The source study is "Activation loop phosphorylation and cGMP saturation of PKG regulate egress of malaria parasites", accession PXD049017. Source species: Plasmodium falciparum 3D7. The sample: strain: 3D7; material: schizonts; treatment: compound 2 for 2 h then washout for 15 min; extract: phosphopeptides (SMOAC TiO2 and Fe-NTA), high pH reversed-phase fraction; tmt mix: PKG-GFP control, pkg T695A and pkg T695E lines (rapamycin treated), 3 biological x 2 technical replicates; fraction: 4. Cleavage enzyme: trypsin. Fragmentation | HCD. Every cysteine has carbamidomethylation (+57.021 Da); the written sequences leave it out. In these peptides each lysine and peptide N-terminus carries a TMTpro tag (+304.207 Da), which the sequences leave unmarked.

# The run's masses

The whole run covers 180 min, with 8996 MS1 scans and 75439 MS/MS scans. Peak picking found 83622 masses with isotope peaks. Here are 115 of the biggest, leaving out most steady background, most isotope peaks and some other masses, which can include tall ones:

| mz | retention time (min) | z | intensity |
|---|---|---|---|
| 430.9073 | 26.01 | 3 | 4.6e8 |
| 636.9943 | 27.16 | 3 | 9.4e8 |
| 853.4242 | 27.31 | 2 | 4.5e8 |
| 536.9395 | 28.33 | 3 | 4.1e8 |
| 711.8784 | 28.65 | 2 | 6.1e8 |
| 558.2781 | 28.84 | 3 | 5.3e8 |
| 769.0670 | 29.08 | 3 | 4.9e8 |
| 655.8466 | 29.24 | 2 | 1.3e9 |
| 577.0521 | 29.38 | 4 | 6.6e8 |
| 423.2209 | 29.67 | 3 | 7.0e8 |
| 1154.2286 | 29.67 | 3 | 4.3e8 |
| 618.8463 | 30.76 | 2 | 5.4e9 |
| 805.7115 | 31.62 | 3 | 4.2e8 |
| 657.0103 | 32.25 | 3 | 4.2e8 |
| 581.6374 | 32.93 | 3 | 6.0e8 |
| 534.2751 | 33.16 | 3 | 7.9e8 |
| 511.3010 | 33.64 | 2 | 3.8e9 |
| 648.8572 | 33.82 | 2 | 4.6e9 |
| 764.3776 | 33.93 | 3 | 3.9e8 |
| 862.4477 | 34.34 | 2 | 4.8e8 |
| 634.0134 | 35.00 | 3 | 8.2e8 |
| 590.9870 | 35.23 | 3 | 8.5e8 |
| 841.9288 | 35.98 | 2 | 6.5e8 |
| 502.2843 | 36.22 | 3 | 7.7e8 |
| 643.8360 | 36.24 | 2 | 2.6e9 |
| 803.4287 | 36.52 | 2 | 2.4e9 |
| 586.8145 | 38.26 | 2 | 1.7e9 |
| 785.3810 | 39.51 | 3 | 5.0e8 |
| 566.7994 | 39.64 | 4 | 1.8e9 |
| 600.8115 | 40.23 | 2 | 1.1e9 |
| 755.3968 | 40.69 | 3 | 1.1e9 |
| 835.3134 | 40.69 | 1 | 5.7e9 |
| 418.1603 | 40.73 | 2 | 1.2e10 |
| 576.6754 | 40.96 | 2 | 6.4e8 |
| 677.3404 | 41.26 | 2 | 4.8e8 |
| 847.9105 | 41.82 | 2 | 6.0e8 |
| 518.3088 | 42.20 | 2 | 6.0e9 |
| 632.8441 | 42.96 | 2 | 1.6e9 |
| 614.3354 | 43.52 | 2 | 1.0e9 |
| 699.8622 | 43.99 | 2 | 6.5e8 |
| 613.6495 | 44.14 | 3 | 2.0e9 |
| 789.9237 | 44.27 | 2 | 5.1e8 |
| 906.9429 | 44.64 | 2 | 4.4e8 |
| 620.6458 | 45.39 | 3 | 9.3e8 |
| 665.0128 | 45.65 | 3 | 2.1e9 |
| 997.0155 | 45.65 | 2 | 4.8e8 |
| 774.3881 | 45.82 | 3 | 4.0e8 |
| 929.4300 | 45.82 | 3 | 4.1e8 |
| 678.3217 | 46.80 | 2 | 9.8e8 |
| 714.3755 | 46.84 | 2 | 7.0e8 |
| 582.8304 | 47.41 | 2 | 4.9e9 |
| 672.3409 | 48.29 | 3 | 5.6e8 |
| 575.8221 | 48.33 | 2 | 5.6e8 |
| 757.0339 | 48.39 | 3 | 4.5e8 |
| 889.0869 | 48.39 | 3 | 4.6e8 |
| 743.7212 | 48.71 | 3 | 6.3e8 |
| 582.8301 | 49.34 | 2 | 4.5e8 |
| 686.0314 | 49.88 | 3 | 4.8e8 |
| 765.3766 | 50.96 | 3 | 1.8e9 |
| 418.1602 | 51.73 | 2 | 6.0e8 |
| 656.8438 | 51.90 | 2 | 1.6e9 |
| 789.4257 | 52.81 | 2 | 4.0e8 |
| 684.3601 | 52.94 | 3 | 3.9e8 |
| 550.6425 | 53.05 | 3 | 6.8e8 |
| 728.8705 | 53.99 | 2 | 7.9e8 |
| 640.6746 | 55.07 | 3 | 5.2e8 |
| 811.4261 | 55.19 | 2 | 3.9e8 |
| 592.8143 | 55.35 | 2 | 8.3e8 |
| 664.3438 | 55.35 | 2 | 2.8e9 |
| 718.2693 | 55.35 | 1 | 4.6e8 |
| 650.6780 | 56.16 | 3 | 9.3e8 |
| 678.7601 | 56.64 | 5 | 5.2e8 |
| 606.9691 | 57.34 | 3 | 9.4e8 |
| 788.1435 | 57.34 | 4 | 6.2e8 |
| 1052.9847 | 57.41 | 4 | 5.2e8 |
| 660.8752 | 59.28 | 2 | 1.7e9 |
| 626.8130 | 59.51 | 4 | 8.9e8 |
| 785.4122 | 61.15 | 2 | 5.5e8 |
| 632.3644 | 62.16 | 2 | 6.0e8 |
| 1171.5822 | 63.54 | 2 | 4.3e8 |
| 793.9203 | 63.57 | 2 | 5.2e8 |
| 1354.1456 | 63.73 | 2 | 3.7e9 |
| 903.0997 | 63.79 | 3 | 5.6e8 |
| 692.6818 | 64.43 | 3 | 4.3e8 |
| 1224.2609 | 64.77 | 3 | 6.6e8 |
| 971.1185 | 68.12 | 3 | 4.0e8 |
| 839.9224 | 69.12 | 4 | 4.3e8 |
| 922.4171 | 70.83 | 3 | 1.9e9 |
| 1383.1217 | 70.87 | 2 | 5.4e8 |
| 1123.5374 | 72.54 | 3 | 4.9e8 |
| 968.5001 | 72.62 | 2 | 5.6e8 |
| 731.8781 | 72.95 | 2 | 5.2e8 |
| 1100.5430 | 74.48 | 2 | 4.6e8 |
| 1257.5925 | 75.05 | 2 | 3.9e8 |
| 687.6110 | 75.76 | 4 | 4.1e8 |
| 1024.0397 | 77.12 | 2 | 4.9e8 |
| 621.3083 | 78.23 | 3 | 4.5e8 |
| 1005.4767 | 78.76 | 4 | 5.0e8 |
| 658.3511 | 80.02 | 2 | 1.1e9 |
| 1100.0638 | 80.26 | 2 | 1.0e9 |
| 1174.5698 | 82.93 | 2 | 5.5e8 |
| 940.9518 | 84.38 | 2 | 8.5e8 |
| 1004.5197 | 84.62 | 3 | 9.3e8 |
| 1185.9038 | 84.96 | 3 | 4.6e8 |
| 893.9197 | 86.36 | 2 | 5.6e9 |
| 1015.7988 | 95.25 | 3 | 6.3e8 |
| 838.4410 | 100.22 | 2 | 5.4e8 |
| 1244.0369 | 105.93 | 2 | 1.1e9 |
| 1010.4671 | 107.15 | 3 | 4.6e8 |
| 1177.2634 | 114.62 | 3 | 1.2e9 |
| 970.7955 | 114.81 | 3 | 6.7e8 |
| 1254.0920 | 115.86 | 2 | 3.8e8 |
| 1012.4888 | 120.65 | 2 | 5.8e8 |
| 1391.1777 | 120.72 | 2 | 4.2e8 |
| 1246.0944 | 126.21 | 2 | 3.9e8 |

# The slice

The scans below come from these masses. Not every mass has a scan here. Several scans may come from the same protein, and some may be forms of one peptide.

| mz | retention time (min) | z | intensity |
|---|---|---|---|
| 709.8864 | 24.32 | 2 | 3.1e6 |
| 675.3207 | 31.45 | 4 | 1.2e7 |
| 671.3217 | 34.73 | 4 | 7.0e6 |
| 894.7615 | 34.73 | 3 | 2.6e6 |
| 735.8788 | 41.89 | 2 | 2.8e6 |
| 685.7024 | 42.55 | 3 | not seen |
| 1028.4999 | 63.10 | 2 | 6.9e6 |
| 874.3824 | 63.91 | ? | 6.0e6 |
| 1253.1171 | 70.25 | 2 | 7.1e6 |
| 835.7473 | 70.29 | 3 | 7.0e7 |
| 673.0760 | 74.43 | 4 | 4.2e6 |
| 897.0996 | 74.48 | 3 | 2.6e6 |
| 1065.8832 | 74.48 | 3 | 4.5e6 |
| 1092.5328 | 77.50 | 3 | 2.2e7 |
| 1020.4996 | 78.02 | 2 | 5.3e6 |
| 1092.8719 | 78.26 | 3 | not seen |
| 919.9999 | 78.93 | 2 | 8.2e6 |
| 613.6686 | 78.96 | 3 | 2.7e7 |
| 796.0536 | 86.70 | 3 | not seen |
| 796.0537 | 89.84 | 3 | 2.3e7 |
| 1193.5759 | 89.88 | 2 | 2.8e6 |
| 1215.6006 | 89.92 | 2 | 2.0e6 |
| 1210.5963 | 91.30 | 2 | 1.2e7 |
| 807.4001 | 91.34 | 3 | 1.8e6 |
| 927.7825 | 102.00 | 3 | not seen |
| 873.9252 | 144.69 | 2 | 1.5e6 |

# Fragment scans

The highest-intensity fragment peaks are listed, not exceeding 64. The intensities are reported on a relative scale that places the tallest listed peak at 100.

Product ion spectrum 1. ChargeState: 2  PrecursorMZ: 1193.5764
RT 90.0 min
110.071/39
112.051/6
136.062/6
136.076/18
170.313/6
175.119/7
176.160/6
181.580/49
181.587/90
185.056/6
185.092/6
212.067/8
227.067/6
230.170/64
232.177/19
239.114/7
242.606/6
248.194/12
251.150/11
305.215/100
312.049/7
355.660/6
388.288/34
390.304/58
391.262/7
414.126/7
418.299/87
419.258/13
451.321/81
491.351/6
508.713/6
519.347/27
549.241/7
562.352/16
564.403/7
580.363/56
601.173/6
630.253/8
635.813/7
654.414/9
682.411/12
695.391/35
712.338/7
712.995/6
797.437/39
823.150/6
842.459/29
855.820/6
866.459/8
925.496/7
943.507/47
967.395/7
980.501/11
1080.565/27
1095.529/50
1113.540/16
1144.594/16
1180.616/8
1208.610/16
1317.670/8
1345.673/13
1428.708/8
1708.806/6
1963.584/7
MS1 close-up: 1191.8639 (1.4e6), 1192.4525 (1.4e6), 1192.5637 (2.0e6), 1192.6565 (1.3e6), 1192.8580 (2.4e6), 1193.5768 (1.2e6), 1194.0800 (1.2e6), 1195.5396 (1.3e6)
Sequences that fit: {"ITYDS[Phospho]NDLHTFDEK": 0.99}
Peak labels: 110.071 (immonium H) | 136.076 (immonium Y) | 239.114 (internal HT) | 251.150 (internal LH) | 305.215 (intact tag) | 390.304 (a1+) | 418.299 (b1+) | 451.321 (y1+) | 491.351 (a2+) | 519.347 (b2+) | 562.352 (y2-H2O+) | 580.363 (y2+) | 654.414 (a3+) | 682.411 (b3+) | 695.391 (y3+) | 797.437 (b4+) | 842.459 (y4+) | 866.459 (b5-H3PO4+) | 925.496 (y5-H2O+) | 943.507 (y5+) | 980.501 (b6-H3PO4+) | 1080.565 (y6+) | 1095.529 (b7-H3PO4+) | 1144.594 (p-H3PO4++) | 1208.610 (b8-H3PO4+) | 1345.673 (b9-H3PO4+) | 1708.806 (b12-H3PO4+)

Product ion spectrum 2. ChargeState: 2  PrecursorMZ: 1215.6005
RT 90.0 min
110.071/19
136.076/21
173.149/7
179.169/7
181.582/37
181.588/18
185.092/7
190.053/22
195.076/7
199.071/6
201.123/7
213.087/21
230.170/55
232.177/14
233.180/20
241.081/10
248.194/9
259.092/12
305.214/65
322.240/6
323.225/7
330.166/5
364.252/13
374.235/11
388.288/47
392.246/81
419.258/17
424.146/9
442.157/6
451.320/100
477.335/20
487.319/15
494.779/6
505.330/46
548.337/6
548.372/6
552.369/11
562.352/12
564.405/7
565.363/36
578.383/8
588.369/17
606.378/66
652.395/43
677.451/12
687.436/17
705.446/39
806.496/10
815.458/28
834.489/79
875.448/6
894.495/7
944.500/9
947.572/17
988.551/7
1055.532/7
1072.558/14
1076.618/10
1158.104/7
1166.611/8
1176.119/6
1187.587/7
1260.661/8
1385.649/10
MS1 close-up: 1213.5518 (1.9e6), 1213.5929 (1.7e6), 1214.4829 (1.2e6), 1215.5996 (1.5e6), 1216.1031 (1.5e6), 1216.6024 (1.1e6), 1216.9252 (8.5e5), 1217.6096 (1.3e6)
Sequences that fit: {"SITVEIES[Phospho]DQEYSNK": 0.99}
Peak labels: 136.076 (immonium Y) | 201.123 (internal TV) | 305.214 (intact tag) | 330.166 (internal TVE) | 364.252 (a1+) | 392.246 (b1+) | 451.320 (y1+) | 477.335 (a2+) | 487.319 (b2-H2O+) | 505.330 (b2+) | 548.337 (y2-NH3+) | 565.363 (y2+) | 578.383 (a3+) | 588.369 (b3-H2O+) | 606.378 (b3+) | 652.395 (y3+) | 677.451 (a4+) | 687.436 (b4-H2O+) | 705.446 (b4+) | 806.496 (a5+) | 815.458 (y4+) | 834.489 (b5+) | 944.500 (y5+) | 947.572 (b6+) | 1055.532 (y6-NH3+) | 1072.558 (y6+) | 1076.618 (b7+) | 1166.611 (p-H3PO4++) | 1187.587 (y7+) | 1260.661 (b9-H3PO4+) | 1385.649 (y9-H3PO4+)

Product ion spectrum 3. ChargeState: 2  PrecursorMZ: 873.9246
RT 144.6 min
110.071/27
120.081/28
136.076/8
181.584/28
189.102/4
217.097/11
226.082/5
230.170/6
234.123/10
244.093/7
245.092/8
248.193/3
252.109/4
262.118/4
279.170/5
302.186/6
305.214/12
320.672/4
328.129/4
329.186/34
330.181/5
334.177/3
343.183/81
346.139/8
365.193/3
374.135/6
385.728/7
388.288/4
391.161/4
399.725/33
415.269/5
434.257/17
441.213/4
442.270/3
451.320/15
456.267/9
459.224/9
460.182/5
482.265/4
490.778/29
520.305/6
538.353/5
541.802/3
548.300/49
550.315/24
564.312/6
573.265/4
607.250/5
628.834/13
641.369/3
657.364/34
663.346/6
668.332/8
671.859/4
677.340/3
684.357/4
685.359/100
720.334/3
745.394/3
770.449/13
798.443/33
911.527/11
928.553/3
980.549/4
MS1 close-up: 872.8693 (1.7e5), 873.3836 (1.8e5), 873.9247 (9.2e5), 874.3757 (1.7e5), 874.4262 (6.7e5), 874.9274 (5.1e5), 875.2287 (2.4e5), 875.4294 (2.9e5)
Sequences that fit: {"ENHIIS[Phospho]FENFI": 0.98}
Peak labels: 110.071 (immonium H) | 120.081 (immonium F) | 226.082 (internal EN-H2O) | 234.123 (internal NF-CO) | 244.093 (internal EN) | 252.109 (internal NH) | 262.118 (internal NF) | 279.170 (y2+) | 305.214 (intact tag) | 365.193 (internal NHI) | 391.161 (internal FEN) | 434.257 (b1+) | 456.267 (b5++) | 490.778 (b6-H3PO4++) | 520.305 (a2+) | 548.300 (b2+) | 564.312 (b7-H3PO4++) | 628.834 (b8-H3PO4++) | 657.364 (a3+) | 668.332 (b3-NH3+) | 685.359 (b3+) | 770.449 (a4+) | 798.443 (b4+) | 911.527 (b5+) | 980.549 (b6-H3PO4+)

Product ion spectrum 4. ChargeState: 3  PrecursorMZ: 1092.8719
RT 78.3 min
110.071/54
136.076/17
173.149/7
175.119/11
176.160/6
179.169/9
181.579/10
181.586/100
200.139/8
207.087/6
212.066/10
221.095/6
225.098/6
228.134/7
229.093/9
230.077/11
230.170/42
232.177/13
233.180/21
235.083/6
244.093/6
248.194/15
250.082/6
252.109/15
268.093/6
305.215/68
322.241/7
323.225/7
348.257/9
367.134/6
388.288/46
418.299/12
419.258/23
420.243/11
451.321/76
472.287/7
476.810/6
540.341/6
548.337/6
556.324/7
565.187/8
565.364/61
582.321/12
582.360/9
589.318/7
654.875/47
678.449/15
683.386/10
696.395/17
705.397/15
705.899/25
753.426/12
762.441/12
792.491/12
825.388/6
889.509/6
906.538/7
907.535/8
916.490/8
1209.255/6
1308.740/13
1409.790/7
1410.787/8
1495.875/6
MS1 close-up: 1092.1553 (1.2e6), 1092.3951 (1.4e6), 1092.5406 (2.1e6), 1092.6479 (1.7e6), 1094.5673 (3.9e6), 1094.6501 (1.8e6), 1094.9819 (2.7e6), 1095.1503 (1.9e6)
Sequences that fit: {"KNEVNDTIPS[Phospho]TS[Phospho]EGENNINK isolated at M+1": 0.35, "KNEVNDTIPS[Phospho]T[Phospho]SEGENNINK isolated at M+1": 0.25, "KNEVNDTIPST[Phospho]S[Phospho]EGENNINK isolated at M+1": 0.20}
Peak labels for the leading candidate: 305.215 (intact tag) | 451.321 (y1+) | 540.341 (b4++) | 548.337 (y2-NH3+) | 565.364 (y2+) | 654.875 (b6++) | 678.449 (y3+) | 696.395 (b7-H2O++) | 705.397 (b7++) | 705.899 (b7++ iso1) | 753.426 (b8-NH3++) | 792.491 (y4+) | 889.509 (y5-NH3+) | 906.538 (y5+) | 907.535 (y5+ iso1) | 1308.740 (b6+) | 1409.790 (b7+) | 1410.787 (b7+ iso1)

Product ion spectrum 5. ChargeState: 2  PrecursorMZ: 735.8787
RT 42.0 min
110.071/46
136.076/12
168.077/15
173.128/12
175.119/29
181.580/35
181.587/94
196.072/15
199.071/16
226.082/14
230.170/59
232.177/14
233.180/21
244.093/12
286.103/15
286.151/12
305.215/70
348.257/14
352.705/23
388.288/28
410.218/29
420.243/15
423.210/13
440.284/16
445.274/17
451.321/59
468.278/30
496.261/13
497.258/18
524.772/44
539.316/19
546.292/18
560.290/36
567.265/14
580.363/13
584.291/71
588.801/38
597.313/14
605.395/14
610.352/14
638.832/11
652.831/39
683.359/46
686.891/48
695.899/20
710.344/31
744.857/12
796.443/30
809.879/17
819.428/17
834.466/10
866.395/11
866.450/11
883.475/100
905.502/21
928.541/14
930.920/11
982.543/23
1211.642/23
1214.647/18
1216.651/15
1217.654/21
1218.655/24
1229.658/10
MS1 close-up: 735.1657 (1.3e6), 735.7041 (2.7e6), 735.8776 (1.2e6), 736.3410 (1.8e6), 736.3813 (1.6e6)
Sequences that fit: {"YAAS[Phospho]NEK": 0.90}
Peak labels: 136.076 (immonium Y) | 305.215 (intact tag) | 440.284 (a1+) | 451.321 (y1+) | 468.278 (b1+) | 539.316 (b2+) | 580.363 (y2+) | 610.352 (b3+) | 686.891 (p-H3PO4++) | 834.466 (y5-H3PO4+) | 905.502 (y6-H3PO4+)

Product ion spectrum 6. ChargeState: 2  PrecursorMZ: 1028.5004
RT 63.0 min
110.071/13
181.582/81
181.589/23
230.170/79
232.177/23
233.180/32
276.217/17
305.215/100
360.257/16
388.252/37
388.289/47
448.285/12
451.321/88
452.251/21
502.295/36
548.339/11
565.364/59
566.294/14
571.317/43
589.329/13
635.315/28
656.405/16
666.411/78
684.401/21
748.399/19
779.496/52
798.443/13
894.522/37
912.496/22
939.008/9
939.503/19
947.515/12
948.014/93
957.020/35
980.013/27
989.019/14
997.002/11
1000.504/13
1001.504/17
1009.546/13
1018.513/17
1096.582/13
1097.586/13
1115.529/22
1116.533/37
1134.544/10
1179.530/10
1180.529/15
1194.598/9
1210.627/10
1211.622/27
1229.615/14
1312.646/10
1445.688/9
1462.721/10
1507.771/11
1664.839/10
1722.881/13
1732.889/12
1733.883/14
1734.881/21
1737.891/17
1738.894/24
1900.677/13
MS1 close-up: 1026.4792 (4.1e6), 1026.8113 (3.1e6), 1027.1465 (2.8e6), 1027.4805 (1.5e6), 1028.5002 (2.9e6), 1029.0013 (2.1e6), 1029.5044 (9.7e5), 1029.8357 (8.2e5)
Sequences that fit: {"M[Oxidation]NS[Phospho]INSDDITNK": 0.99}
Peak labels: 305.215 (intact tag) | 451.321 (y1+) | 452.251 (b1+) | 502.295 (b2-CH4SO+) | 548.339 (y2-NH3+) | 565.364 (y2+) | 566.294 (b2+) | 635.315 (b3-H3PO4+) | 666.411 (y3+) | 748.399 (b4-H3PO4+) | 779.496 (y4+) | 894.522 (y5+) | 1009.546 (y6+) | 1096.582 (y7+) | 1097.586 (y7+ iso1) | 1179.530 (b8-H3PO4+) | 1210.627 (y8+)

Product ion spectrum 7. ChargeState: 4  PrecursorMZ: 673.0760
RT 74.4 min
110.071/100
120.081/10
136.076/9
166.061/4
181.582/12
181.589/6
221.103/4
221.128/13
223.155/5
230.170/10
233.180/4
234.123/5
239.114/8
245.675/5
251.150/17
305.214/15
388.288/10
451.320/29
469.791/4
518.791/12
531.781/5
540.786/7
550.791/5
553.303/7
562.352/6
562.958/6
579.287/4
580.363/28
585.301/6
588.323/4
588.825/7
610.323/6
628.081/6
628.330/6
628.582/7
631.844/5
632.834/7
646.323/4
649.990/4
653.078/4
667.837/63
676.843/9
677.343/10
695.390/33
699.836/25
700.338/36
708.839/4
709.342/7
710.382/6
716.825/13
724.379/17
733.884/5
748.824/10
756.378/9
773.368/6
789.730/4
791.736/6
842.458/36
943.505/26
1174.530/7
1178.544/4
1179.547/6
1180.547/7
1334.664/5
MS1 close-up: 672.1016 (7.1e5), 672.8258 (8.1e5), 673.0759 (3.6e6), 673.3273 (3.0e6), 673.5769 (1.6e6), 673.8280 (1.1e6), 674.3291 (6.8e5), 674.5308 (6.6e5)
Compared with scan 1, the neutral mass is about 303.14 Da heavier. Recurring here: that scan's y1+, y2+, y3+, y4+ and y5+.
Sequences that fit: {"M[Oxidation]RITYDS[Phospho]NDLHTFDEK": 0.95, "M[Oxidation]RIT[Phospho]YDSNDLHTFDEK": 0.05}
Peak labels for the leading candidate: 110.071 (immonium H) | 120.081 (immonium F) | 136.076 (immonium Y) | 221.103 (internal HT-H2O) | 223.155 (internal LH-CO) | 239.114 (internal HT) | 251.150 (internal LH) | 305.214 (intact tag) | 451.320 (y1+) | 531.781 (y6-H2O++) | 540.786 (y6++) | 550.791 (b6++) | 562.352 (y2-H2O+) | 580.363 (y2+) | 585.301 (b7-H3PO4++) | 588.323 (y7-H2O++) | 646.323 (y8-NH3++) | 695.390 (y3+) | 699.836 (b9-H3PO4++) | 700.338 (b9-H3PO4++ iso1) | 748.824 (b9++) | 756.378 (b10-H3PO4++) | 842.458 (y4+) | 943.505 (y5+)

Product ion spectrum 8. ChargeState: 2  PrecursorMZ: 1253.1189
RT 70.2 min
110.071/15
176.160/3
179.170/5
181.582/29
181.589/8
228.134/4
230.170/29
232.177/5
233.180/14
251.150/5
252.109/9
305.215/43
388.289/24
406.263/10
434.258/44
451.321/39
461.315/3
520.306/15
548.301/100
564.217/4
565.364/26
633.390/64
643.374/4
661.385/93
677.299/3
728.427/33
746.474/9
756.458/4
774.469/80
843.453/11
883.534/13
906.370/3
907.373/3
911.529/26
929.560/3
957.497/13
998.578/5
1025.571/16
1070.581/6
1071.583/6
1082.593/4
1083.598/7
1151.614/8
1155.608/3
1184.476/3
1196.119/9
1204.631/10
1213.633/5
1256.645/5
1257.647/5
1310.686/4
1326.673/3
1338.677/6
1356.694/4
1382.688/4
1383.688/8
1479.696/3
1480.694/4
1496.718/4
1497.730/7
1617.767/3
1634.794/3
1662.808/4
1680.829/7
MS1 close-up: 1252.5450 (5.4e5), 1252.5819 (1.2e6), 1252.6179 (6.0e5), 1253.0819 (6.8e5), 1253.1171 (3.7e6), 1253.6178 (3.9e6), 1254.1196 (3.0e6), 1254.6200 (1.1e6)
Sequences that fit: {"ENILHNGS[Phospho]GEINDYNK": 0.99}
Peak labels: 110.071 (immonium H) | 228.134 (internal NI) | 251.150 (internal LH) | 252.109 (internal HN) | 305.215 (intact tag) | 406.263 (a1+) | 434.258 (b1+) | 451.321 (y1+) | 520.306 (a2+) | 548.301 (b2+) | 565.364 (y2+) | 633.390 (a3+) | 643.374 (b3-H2O+) | 661.385 (b3+) | 728.427 (y3+) | 746.474 (a4+) | 756.458 (b4-H2O+) | 774.469 (b4+) | 843.453 (y4+) | 883.534 (a5+) | 911.529 (b5+) | 957.497 (y5+) | 1025.571 (b6+) | 1070.581 (y6+) | 1071.583 (y6+ iso1) | 1082.593 (b7+) | 1151.614 (b8-H3PO4+) | 1256.645 (y8+) | 1257.647 (y8+ iso1) | 1382.688 (y10-H3PO4+)

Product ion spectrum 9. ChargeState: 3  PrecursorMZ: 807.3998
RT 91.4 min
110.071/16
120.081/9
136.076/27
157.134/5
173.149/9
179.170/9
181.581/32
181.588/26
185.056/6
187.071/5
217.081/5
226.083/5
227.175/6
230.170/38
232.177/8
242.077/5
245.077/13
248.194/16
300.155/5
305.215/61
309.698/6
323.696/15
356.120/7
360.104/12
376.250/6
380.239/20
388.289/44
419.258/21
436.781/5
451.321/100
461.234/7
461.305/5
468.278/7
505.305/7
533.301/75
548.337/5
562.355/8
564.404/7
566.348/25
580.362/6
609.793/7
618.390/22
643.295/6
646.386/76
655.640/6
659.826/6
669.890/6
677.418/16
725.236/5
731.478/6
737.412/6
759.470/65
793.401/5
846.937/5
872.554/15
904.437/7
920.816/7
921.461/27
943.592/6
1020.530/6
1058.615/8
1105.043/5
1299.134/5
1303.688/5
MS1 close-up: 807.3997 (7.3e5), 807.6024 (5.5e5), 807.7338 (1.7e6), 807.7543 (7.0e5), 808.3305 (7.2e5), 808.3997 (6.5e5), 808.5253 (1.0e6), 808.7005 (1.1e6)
Sequences that fit: {"NNIILADEDVDS[Phospho]GNDK": 0.99}
Peak labels: 187.071 (internal AD) | 217.081 (internal DE-CO) | 227.175 (internal II) | 245.077 (internal DE) | 300.155 (internal LAD) | 305.215 (intact tag) | 360.104 (internal DED) | 419.258 (b1+) | 451.321 (y1+) | 461.234 (y6-H3PO4++) | 505.305 (a2+) | 533.301 (b2+) | 548.337 (y2-H2O+) | 566.348 (y2+) | 618.390 (a3+) | 646.386 (b3+) | 731.478 (a4+) | 737.412 (y4+) | 759.470 (b4+) | 872.554 (b5+) | 921.461 (y6-H3PO4+) | 943.592 (b6+) | 1020.530 (y7-H3PO4+) | 1058.615 (b7+)

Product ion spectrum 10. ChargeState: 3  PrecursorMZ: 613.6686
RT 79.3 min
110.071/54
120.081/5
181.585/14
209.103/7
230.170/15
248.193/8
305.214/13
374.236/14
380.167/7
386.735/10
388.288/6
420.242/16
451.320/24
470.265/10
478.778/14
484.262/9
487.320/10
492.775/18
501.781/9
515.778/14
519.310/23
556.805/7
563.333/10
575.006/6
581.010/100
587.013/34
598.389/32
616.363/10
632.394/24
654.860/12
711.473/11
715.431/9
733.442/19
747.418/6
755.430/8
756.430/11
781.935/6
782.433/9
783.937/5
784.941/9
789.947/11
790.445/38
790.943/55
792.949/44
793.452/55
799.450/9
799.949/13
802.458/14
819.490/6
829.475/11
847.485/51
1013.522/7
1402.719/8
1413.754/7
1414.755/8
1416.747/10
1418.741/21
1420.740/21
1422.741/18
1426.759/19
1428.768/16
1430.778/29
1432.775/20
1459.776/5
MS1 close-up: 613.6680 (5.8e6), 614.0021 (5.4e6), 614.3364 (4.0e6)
Sequences that fit: {"S[Phospho]LEREEIFK": 0.99}
Peak labels: 120.081 (immonium F) | 305.214 (intact tag) | 386.735 (b4-H3PO4++) | 451.320 (y1+) | 487.320 (b2-H3PO4+) | 515.778 (b6-H3PO4++) | 563.333 (y6++) | 581.010 (p-H3PO4+++) | 598.389 (y2+) | 616.363 (b3-H3PO4+) | 711.473 (y3+)

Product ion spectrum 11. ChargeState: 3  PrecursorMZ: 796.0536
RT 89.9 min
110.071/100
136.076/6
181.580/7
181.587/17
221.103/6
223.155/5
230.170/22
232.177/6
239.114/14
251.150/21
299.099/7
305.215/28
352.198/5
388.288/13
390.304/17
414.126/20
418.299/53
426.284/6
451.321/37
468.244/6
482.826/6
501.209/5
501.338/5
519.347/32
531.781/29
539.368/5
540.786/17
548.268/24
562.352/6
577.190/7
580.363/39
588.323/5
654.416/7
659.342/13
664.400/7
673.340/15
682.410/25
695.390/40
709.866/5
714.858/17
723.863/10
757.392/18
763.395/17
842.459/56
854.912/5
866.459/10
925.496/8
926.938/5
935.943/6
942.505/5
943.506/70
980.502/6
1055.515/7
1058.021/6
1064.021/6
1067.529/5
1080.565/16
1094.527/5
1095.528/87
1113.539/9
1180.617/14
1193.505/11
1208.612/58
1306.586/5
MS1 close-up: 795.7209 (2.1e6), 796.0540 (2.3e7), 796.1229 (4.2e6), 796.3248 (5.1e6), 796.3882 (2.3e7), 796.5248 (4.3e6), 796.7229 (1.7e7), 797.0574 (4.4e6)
The same neutral mass as scan 1, at another charge and at about the same time. The peaks in common include scan 1's b2+, b3+, y1+, y2+, y3+, y4+, y5+ and y6+.
Sequences that fit: {"ITYDS[Phospho]NDLHTFDEK": 0.99}
Peak labels: 110.071 (immonium H) | 136.076 (immonium Y) | 221.103 (internal HT-H2O) | 223.155 (internal LH-CO) | 239.114 (internal HT) | 251.150 (internal LH) | 305.215 (intact tag) | 352.198 (internal LHT) | 390.304 (a1+) | 418.299 (b1+) | 451.321 (y1+) | 501.209 (internal HTFD) | 501.338 (b2-H2O+) | 519.347 (b2+) | 531.781 (y6-H2O++) | 540.786 (y6++) | 562.352 (y2-H2O+) | 580.363 (y2+) | 588.323 (y7-H2O++) | 654.416 (a3+) | 664.400 (b3-H2O+) | 673.340 (b9-H3PO4++) | 682.410 (b3+) | 695.390 (y3+) | 723.863 (b10-H3PO4++) | 763.395 (p-H3PO4+++) | 842.459 (y4+) | 854.912 (b12-H3PO4++) | 866.459 (b5-H3PO4+) | 925.496 (y5-H2O+) | 935.943 (y13-H3PO4++) | 943.506 (y5+) | 980.502 (b6-H3PO4+) | 1080.565 (y6+) | 1095.528 (b7-H3PO4+) | 1193.505 (b7+) | 1208.612 (b8-H3PO4+) | 1306.586 (b8+)

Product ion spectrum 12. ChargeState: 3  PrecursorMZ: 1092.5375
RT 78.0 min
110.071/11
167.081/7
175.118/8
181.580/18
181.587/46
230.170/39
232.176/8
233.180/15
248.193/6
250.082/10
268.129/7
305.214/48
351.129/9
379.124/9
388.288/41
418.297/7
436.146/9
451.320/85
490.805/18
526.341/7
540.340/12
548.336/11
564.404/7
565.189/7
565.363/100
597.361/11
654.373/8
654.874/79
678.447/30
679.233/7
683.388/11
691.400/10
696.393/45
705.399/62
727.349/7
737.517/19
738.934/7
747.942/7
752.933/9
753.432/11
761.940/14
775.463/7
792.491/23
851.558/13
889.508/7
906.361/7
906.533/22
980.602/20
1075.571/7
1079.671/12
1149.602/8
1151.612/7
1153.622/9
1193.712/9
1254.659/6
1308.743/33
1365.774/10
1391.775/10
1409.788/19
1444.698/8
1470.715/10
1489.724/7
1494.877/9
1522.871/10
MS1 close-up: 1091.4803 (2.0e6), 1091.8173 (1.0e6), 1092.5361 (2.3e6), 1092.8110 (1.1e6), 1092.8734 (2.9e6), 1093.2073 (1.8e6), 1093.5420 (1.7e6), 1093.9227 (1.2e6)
Sequences that fit: {"KNEVNDTIPS[Phospho]TS[Phospho]EGENNINK": 0.40, "KNEVNDTIPS[Phospho]T[Phospho]SEGENNINK": 0.30, "KNEVNDTIPST[Phospho]S[Phospho]EGENNINK": 0.25}
Peak labels for the leading candidate: 305.214 (intact tag) | 451.320 (y1+) | 490.805 (b3++) | 540.340 (b4++) | 548.336 (y2-NH3+) | 565.363 (y2+) | 597.361 (b5++) | 654.874 (b6++) | 678.447 (y3+) | 696.393 (b7-H2O++) | 705.399 (b7++) | 737.517 (b1+) | 752.933 (b8-H2O++) | 753.432 (b8-NH3++) | 761.940 (b8++) | 775.463 (y4-NH3+) | 792.491 (y4+) | 851.558 (b2+) | 889.508 (y5-NH3+) | 906.533 (y5+) | 980.602 (b3+) | 1075.571 (y7-NH3+) | 1079.671 (b4+) | 1193.712 (b5+) | 1308.743 (b6+) | 1391.775 (b7-H2O+) | 1409.788 (b7+) | 1494.877 (a8+) | 1522.871 (b8+)

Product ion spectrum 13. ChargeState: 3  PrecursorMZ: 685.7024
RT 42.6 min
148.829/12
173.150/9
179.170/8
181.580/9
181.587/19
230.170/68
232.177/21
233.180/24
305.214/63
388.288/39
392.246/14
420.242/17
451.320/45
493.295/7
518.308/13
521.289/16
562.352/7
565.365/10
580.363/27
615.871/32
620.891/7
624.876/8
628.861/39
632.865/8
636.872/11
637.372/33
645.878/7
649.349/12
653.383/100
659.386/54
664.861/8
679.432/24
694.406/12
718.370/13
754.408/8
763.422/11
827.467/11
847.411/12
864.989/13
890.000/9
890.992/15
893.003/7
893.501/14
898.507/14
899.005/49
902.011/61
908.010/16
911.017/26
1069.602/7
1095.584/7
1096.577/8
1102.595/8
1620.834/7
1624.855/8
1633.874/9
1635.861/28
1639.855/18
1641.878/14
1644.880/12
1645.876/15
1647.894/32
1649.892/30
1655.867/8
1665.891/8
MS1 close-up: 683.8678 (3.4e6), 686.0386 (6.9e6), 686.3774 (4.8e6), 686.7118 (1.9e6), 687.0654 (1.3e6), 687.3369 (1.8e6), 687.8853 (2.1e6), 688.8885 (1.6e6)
Sequences that fit: {"DKNS[Phospho]VEENK": 0.65}
Peak labels: 305.214 (intact tag) | 392.246 (a1+) | 420.242 (b1+) | 451.320 (y1+) | 518.308 (b4-H3PO4++) | 565.365 (y2+) | 694.406 (y3+) | 1635.861 (y8+)

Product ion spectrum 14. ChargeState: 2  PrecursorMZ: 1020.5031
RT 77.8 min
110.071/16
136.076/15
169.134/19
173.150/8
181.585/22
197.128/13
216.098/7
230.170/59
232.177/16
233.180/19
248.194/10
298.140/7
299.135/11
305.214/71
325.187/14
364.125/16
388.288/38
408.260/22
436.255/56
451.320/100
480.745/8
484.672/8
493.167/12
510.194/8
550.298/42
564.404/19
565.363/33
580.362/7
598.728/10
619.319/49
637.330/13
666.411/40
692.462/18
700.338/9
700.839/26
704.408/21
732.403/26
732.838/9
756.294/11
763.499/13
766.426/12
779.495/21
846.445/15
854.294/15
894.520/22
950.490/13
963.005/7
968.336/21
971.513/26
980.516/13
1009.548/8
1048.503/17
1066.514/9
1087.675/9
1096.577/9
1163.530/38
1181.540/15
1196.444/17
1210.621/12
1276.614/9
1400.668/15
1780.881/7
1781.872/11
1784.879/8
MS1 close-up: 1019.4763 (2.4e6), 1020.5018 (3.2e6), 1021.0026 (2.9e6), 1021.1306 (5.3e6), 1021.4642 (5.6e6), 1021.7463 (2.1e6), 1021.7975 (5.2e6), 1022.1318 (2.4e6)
Against scan 6, the neutral mass is about 15.99 Da lighter. Recurring here: scan 6's y1+, y2+, y3+, y4+, y5+, y6+, y7+ and y8+. Shifted by that mass: that scan's b1+ to 436.255, b2+ to 550.298.
Sequences that fit: {"MNS[Phospho]INSDDITNK": 0.99}
Peak labels: 216.098 (internal TN) | 305.214 (intact tag) | 408.260 (a1+) | 436.255 (b1+) | 451.320 (y1+) | 550.298 (b2+) | 565.363 (y2+) | 619.319 (b3-H3PO4+) | 666.411 (y3+) | 732.403 (b4-H3PO4+) | 779.495 (y4+) | 846.445 (b5-H3PO4+) | 894.520 (y5+) | 971.513 (p-H3PO4++) | 1009.548 (y6+) | 1048.503 (b7-H3PO4+) | 1096.577 (y7+) | 1163.530 (b8-H3PO4+) | 1210.621 (y8+) | 1276.614 (b9-H3PO4+)

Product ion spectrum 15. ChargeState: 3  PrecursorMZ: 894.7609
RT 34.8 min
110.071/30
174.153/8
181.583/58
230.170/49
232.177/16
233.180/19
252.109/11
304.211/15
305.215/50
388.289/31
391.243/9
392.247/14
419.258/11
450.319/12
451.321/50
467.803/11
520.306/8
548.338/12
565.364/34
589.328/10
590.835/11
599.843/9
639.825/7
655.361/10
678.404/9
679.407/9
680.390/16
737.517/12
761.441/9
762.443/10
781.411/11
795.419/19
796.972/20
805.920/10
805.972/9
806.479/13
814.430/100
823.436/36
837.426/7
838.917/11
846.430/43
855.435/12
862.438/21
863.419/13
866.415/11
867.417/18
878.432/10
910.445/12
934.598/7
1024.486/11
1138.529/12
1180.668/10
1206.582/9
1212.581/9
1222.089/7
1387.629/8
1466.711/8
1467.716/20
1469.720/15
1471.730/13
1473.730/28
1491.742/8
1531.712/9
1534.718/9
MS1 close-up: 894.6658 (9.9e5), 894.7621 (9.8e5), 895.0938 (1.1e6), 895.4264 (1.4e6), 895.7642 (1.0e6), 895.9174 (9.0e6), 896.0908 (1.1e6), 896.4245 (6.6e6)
Sequences that fit: {"KNT[Phospho]MDEHNNDDDNK": 0.99}
Peak labels: 110.071 (immonium H) | 305.215 (intact tag) | 451.321 (y1+) | 467.803 (b3-H3PO4++) | 548.338 (y2-NH3+) | 565.364 (y2+) | 590.835 (b5-H3PO4++) | 639.825 (b5++) | 655.361 (b6-H3PO4++) | 680.390 (y3+) | 737.517 (b1+) | 795.419 (y4+) | 910.445 (y5+) | 934.598 (b3-H3PO4+) | 1024.486 (y6+) | 1138.529 (y7+) | 1180.668 (b5-H3PO4+)

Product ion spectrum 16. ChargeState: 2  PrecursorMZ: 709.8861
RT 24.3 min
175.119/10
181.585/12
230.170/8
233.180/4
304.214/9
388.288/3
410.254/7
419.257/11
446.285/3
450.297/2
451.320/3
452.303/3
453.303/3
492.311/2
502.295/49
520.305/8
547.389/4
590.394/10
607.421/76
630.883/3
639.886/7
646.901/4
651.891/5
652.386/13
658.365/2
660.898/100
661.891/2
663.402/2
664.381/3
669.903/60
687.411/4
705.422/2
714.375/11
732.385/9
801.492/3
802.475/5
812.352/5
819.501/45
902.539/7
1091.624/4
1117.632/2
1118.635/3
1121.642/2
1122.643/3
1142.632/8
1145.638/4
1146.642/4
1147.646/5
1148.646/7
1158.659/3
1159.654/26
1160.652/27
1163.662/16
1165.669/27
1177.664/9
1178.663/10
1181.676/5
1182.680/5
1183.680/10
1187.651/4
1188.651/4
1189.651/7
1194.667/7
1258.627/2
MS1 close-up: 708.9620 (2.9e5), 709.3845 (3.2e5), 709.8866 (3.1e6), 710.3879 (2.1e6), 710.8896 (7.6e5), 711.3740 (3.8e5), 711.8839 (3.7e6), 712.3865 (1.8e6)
Sequences that fit: {"GGGRGRGGGGGGGR": 0.60}
Peak labels: 175.119 (y1+) | 419.257 (b2+) | 902.539 (b7+) | 1187.651 (b12+) | 1188.651 (b12+ iso1)

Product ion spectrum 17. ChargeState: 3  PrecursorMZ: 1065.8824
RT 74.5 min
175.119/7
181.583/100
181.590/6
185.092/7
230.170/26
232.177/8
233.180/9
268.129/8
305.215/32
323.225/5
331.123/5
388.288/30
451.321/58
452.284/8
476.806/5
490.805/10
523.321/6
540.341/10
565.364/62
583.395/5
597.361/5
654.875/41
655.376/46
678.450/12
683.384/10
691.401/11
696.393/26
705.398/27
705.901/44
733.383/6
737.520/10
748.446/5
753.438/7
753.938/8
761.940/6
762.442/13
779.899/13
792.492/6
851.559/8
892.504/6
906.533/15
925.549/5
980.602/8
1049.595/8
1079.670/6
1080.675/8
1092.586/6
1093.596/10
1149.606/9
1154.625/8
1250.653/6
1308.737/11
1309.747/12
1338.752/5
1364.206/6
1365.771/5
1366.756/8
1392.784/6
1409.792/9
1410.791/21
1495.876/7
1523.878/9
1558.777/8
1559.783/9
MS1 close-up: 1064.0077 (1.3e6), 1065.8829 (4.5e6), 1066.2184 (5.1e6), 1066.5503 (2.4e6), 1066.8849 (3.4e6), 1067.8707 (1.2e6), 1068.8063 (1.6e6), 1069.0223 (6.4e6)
Sequences that fit: {"KNEVNDTIPS[Phospho]TSEGENNINK": 0.40, "KNEVNDTIPSTS[Phospho]EGENNINK": 0.35, "KNEVNDTIPST[Phospho]SEGENNINK": 0.25}
Peak labels for the leading candidate: 305.215 (intact tag) | 331.123 (internal NDT) | 451.321 (y1+) | 490.805 (b3++) | 540.341 (b4++) | 565.364 (y2+) | 597.361 (b5++) | 654.875 (b6++) | 655.376 (b6++ iso1) | 678.450 (y3+) | 696.393 (b7-H2O++) | 705.398 (b7++) | 705.901 (b7++ iso1) | 737.520 (b1+) | 761.940 (b8++) | 792.492 (y4+) | 851.559 (b2+) | 906.533 (y5+) | 980.602 (b3+) | 1079.670 (b4+) | 1080.675 (b4+ iso1) | 1308.737 (b6+) | 1309.747 (b6+ iso1) | 1409.792 (b7+)

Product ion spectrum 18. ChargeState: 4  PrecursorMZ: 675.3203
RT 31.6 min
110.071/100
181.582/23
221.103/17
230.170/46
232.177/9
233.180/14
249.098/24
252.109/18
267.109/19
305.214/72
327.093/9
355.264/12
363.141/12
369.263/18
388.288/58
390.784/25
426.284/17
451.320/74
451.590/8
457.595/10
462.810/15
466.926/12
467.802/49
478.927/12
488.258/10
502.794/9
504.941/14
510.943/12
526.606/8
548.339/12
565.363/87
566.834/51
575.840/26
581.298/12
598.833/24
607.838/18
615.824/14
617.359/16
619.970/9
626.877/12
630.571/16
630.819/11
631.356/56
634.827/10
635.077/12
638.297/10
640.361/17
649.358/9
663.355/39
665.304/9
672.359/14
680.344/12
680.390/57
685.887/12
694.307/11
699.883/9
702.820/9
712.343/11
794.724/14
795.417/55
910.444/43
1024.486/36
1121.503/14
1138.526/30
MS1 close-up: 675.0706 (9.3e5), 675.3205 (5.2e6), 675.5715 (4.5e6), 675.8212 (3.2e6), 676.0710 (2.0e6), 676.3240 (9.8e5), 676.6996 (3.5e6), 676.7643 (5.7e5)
Relative to scan 15, this peptide measures about 15.99 Da heavier. Recurring here: scan 15's y1+, y2+, y3+, y4+, y5+, y6+ and y7+.
Sequences that fit: {"KNT[Phospho]M[Oxidation]DEHNNDDDNK": 0.99}
Peak labels: 110.071 (immonium H) | 249.098 (internal EH-H2O) | 252.109 (internal HN) | 267.109 (internal EH) | 305.214 (intact tag) | 369.263 (b1++) | 426.284 (b2++) | 451.320 (y1+) | 467.802 (b3-H3PO4++) | 548.339 (y2-NH3+) | 565.363 (y2+) | 581.298 (b4-H2O++) | 598.833 (b5-H3PO4++) | 638.297 (y8++) | 680.390 (y3+) | 694.307 (y9-NH3++) | 702.820 (y9++) | 712.343 (b6++) | 795.417 (y4+) | 910.444 (y5+) | 1024.486 (y6+) | 1121.503 (y7-NH3+) | 1138.526 (y7+)

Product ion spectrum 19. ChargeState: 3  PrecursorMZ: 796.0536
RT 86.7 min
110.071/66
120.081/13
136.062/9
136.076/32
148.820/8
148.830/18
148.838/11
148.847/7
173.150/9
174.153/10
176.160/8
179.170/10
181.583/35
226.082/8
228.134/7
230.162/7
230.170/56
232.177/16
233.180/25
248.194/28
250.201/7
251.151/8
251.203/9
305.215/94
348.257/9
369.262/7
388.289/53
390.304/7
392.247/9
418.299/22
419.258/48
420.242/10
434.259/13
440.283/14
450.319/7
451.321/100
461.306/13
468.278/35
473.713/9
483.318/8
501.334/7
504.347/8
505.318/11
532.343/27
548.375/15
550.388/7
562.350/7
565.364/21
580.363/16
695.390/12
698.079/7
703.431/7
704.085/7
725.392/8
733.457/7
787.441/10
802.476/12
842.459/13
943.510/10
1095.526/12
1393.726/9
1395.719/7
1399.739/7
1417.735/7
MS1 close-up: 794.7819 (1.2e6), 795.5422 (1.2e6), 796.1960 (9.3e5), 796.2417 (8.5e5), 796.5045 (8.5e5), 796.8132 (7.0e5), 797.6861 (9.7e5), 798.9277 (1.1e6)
Same precursor as scan 11, but 3 min earlier. A modification may sit on another residue here, which would move the fragments between the two sites. The peaks in common include that scan's b1+, y1+, y2+, y3+, y4+ and y5+.
Sequences that fit: {"IT[Phospho]YDSNDLHTFDEK": 0.55, "ITYDS[Phospho]NDLHTFDEK": 0.40}
Peak labels for the leading candidate: 110.071 (immonium H) | 120.081 (immonium F) | 136.076 (immonium Y) | 305.215 (intact tag) | 390.304 (a1+) | 418.299 (b1+) | 451.321 (y1+) | 501.334 (b2-H3PO4+) | 562.350 (y2-H2O+) | 580.363 (y2+) | 695.390 (y3+) | 842.459 (y4+) | 943.510 (y5+) | 1095.526 (b7-H3PO4+)

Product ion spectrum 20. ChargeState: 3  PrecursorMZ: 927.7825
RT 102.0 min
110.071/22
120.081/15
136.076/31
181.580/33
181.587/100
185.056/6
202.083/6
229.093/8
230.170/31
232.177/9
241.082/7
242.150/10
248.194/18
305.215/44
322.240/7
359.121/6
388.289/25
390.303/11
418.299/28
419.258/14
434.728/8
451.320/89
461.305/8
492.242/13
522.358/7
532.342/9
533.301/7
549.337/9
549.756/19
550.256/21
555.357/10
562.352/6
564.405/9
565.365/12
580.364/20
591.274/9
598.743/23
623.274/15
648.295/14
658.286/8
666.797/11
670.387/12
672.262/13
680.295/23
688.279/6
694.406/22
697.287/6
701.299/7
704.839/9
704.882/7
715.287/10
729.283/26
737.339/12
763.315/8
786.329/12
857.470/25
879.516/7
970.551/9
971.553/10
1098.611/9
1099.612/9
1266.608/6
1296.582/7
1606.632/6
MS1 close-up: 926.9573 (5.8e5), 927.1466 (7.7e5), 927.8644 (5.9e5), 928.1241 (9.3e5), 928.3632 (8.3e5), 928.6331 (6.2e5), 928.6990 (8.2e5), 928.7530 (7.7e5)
Sequences that fit: {"LHDS[Phospho]EDDM[Oxidation]NIIQLYNEK": 0.99}
Peak labels: 110.071 (immonium H) | 136.076 (immonium Y) | 242.150 (internal IQ) | 305.215 (intact tag) | 390.303 (a1+) | 418.299 (b1+) | 434.728 (b5-H3PO4++) | 451.320 (y1+) | 492.242 (b6-H3PO4++) | 549.756 (b7-H3PO4++) | 550.256 (b7-H3PO4++ iso1) | 555.357 (b2+) | 562.352 (y2-H2O+) | 580.364 (y2+) | 598.743 (b7++) | 623.274 (b8-H3PO4++) | 670.387 (b3+) | 672.262 (b8++) | 680.295 (b9-H3PO4++) | 694.406 (y3+) | 729.283 (b9++) | 857.470 (y4+) | 970.551 (y5+) | 971.553 (y5+ iso1) | 1098.611 (y6+) | 1099.612 (y6+ iso1)

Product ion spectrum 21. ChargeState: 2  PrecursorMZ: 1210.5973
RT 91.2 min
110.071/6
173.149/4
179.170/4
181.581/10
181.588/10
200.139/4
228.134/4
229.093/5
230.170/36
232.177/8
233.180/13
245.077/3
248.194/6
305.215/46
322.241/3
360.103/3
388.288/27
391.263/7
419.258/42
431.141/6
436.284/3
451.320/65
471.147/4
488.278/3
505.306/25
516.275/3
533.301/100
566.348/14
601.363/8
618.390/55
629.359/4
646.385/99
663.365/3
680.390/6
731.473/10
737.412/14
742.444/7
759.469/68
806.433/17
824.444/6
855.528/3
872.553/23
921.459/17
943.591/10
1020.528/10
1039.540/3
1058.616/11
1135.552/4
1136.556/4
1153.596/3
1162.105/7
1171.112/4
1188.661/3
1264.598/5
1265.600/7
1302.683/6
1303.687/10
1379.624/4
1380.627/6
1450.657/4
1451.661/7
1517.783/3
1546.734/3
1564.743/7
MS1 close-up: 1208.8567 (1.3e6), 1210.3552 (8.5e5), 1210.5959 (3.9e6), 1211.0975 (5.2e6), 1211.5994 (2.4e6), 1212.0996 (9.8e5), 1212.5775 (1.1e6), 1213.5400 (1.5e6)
The same neutral mass as scan 9, in a different charge state and at about the same time. Shared peaks include scan 9's b3+, b4+, b5+, b6+, b7+, y1+, y2+ and y4+.
Sequences that fit: {"NNIILADEDVDS[Phospho]GNDK": 0.99}
Peak labels: 200.139 (internal NI-CO) | 228.134 (internal NI) | 245.077 (internal DE) | 305.215 (intact tag) | 360.103 (internal DED) | 391.263 (a1+) | 419.258 (b1+) | 431.141 (internal ADED) | 451.320 (y1+) | 505.306 (a2+) | 516.275 (b2-NH3+) | 533.301 (b2+) | 566.348 (y2+) | 618.390 (a3+) | 629.359 (b3-NH3+) | 646.385 (b3+) | 663.365 (y3-NH3+) | 680.390 (y3+) | 731.473 (a4+) | 737.412 (y4+) | 742.444 (b4-NH3+) | 759.469 (b4+) | 806.433 (y5-H3PO4+) | 855.528 (b5-NH3+) | 872.553 (b5+) | 921.459 (y6-H3PO4+) | 943.591 (b6+) | 1020.528 (y7-H3PO4+) | 1058.616 (b7+) | 1135.552 (y8-H3PO4+) | 1136.556 (y8-H3PO4+ iso1) | 1264.598 (y9-H3PO4+) | 1265.600 (y9-H3PO4+ iso1) | 1302.683 (b9+) | 1303.687 (b9+ iso1) | 1379.624 (y10-H3PO4+) | 1380.627 (y10-H3PO4+ iso1) | 1450.657 (y11-H3PO4+) | 1451.661 (y11-H3PO4+ iso1)

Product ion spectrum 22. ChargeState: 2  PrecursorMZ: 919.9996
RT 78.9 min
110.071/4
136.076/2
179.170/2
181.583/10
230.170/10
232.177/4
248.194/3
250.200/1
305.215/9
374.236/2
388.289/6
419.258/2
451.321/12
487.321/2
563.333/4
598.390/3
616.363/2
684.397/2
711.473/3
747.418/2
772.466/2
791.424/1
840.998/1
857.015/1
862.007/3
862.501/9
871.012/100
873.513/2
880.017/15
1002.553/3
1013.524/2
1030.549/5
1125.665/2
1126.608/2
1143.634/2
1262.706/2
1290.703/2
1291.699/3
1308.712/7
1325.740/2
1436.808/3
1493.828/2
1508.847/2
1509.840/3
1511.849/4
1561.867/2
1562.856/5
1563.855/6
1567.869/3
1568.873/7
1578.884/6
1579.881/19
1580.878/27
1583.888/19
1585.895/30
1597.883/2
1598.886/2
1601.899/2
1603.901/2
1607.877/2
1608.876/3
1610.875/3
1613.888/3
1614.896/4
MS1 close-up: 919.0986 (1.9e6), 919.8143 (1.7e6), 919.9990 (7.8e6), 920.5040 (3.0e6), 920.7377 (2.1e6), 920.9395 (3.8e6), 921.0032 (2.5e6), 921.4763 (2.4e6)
The same neutral mass as scan 10, in a different charge state and at about the same time. Shared peaks include that scan's y1+, y2+, y3+ and y6++.
Sequences that fit: {"S[Phospho]LEREEIFK": 0.99}
Peak labels: 305.215 (intact tag) | 451.321 (y1+) | 487.321 (b2-H3PO4+) | 563.333 (y6++) | 598.390 (y2+) | 616.363 (b3-H3PO4+) | 684.397 (y8++) | 711.473 (y3+) | 772.466 (b4-H3PO4+) | 871.012 (p-H3PO4++) | 1030.549 (b6-H3PO4+) | 1125.665 (y6+) | 1143.634 (b7-H3PO4+) | 1290.703 (b8-H3PO4+) | 1291.699 (b8-H3PO4+ iso1)

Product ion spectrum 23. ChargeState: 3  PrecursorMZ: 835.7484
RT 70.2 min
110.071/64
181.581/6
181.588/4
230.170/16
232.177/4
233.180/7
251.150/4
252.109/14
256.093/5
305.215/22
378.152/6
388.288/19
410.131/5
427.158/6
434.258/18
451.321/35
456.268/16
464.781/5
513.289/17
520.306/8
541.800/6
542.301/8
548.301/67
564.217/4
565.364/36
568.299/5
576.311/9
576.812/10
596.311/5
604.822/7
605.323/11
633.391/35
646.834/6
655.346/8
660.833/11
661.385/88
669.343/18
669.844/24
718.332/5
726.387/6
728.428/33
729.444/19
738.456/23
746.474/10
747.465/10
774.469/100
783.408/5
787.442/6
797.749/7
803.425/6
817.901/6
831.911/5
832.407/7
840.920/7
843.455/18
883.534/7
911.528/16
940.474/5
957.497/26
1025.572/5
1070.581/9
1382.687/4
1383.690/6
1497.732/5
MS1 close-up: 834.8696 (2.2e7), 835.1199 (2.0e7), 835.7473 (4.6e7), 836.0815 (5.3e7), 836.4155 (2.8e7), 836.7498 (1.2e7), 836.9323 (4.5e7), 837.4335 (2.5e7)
Same neutral mass as scan 8, at another charge and at about the same time. The peaks in common include scan 8's b5+, b6+, y1+, y2+, y3+, y4+, y5+ and y6+.
Sequences that fit: {"ENILHNGS[Phospho]GEINDYNK": 0.99}
Peak labels: 110.071 (immonium H) | 251.150 (internal LH) | 252.109 (internal HN) | 305.215 (intact tag) | 434.258 (b1+) | 451.321 (y1+) | 456.268 (b5++) | 513.289 (b6++) | 520.306 (a2+) | 541.800 (b7++) | 542.301 (b7++ iso1) | 548.301 (b2+) | 565.364 (y2+) | 576.311 (b8-H3PO4++) | 576.812 (b8-H3PO4++ iso1) | 604.822 (b9-H3PO4++) | 605.323 (b9-H3PO4++ iso1) | 633.391 (a3+) | 661.385 (b3+) | 669.343 (b10-H3PO4++) | 669.844 (b10-H3PO4++ iso1) | 718.332 (b10++) | 728.428 (y3+) | 746.474 (a4+) | 774.469 (b4+) | 843.455 (y4+) | 883.534 (a5+) | 911.528 (b5+) | 940.474 (y5-NH3+) | 957.497 (y5+) | 1025.572 (b6+) | 1070.581 (y6+) | 1382.687 (y10-H3PO4+) | 1383.690 (y10-H3PO4+ iso1)

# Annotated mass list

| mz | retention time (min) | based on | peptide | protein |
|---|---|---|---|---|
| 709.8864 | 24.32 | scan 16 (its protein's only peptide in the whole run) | GGGRGRGGGGGGGR (uncertain) | EMP1 protein (A0A5P1A1G8), if the peptide is right (rests on one peptide) |
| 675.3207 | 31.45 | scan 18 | KNT[Phospho]M[Oxidation]DEHNNDDDNK | Uncharacterized protein (C0H4K3) |
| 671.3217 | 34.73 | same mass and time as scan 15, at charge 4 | KNT[Phospho]MDEHNNDDDNK | Uncharacterized protein (C0H4K3) |
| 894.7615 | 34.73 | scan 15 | KNT[Phospho]MDEHNNDDDNK | Uncharacterized protein (C0H4K3) |
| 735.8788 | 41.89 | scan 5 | YAAS[Phospho]NEK | Kinesin-19, putative (Q8IBK2) |
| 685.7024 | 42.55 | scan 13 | DKNS[Phospho]VEENK (uncertain) | Uncharacterized protein (C0H4K3), if the peptide is right |
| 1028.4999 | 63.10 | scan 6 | M[Oxidation]NS[Phospho]INSDDITNK | Uncharacterized protein (Q8I5K0) |
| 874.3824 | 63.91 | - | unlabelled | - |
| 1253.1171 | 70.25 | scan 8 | ENILHNGS[Phospho]GEINDYNK | Nucleic acid binding protein, putative (Q8IIT2) |
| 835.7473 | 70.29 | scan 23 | ENILHNGS[Phospho]GEINDYNK | Nucleic acid binding protein, putative (Q8IIT2) |
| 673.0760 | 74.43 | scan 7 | M[Oxidation]RITYDS[Phospho]NDLHTFDEK (site uncertain) | Uncharacterized protein (Q8I5K0) |
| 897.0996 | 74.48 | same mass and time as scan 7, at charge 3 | M[Oxidation]RITYDS[Phospho]NDLHTFDEK (site uncertain) | Uncharacterized protein (Q8I5K0) |
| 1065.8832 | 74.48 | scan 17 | KNEVNDTIPS[Phospho]TSEGENNINK (site uncertain) | Nucleic acid binding protein, putative (Q8IIT2) |
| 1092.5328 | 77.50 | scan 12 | KNEVNDTIPS[Phospho]TS[Phospho]EGENNINK (site uncertain) | Nucleic acid binding protein, putative (Q8IIT2) |
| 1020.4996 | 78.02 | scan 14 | MNS[Phospho]INSDDITNK | Uncharacterized protein (Q8I5K0) |
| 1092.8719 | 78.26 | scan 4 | KNEVNDTIPS[Phospho]TS[Phospho]EGENNINK isolated at M+1 (site uncertain) | Nucleic acid binding protein, putative (Q8IIT2) |
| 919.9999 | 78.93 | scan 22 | S[Phospho]LEREEIFK | Nucleic acid binding protein, putative (Q8IIT2) |
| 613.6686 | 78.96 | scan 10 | S[Phospho]LEREEIFK | Nucleic acid binding protein, putative (Q8IIT2) |
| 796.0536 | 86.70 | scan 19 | IT[Phospho]YDSNDLHTFDEK (site uncertain) | Uncharacterized protein (Q8I5K0) |
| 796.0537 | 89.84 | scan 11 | ITYDS[Phospho]NDLHTFDEK | Uncharacterized protein (Q8I5K0) |
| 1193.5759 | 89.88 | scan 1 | ITYDS[Phospho]NDLHTFDEK | Uncharacterized protein (Q8I5K0) |
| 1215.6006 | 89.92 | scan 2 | SITVEIES[Phospho]DQEYSNK | Kinesin-19, putative (Q8IBK2) |
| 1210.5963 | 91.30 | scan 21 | NNIILADEDVDS[Phospho]GNDK | Uncharacterized protein (C0H4K3) |
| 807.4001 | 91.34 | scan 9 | NNIILADEDVDS[Phospho]GNDK | Uncharacterized protein (C0H4K3) |
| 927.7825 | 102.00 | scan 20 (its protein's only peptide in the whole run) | LHDS[Phospho]EDDM[Oxidation]NIIQLYNEK | Uncharacterized protein (Q8IEN0) (rests on one peptide) |
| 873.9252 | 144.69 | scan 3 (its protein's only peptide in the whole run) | ENHIIS[Phospho]FENFI | RNA methyltransferase, putative (Q8IJ98) (rests on one peptide) |

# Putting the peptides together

- Scans 1, 6, 7, 11, 14 and 19: 3 peptides of Uncharacterized protein (PF3D7_1221300, Q8I5K0). These scans cover residues 256-267 and 504-519 of its 711 residues.
- Scans 2 and 5: 2 peptides of Kinesin-19, putative (PF3D7_0724900, Q8IBK2). These scans cover residues 47-61 and 698-704 of its 1897 residues.
- Scans 4, 8, 10, 12, 17, 22 and 23: 3 peptides of Nucleic acid binding protein, putative (PF3D7_1107100, Q8IIT2). These scans cover residues 9-17, 93-108 and 161-180 of its 588 residues.
- Scans 9, 15, 18 and 21: 2 peptides of Uncharacterized protein (PF3D7_0704000, C0H4K3). These scans cover residues 2062-2077 and 2207-2220 of its 3268 residues. Scan 13 may belong here too.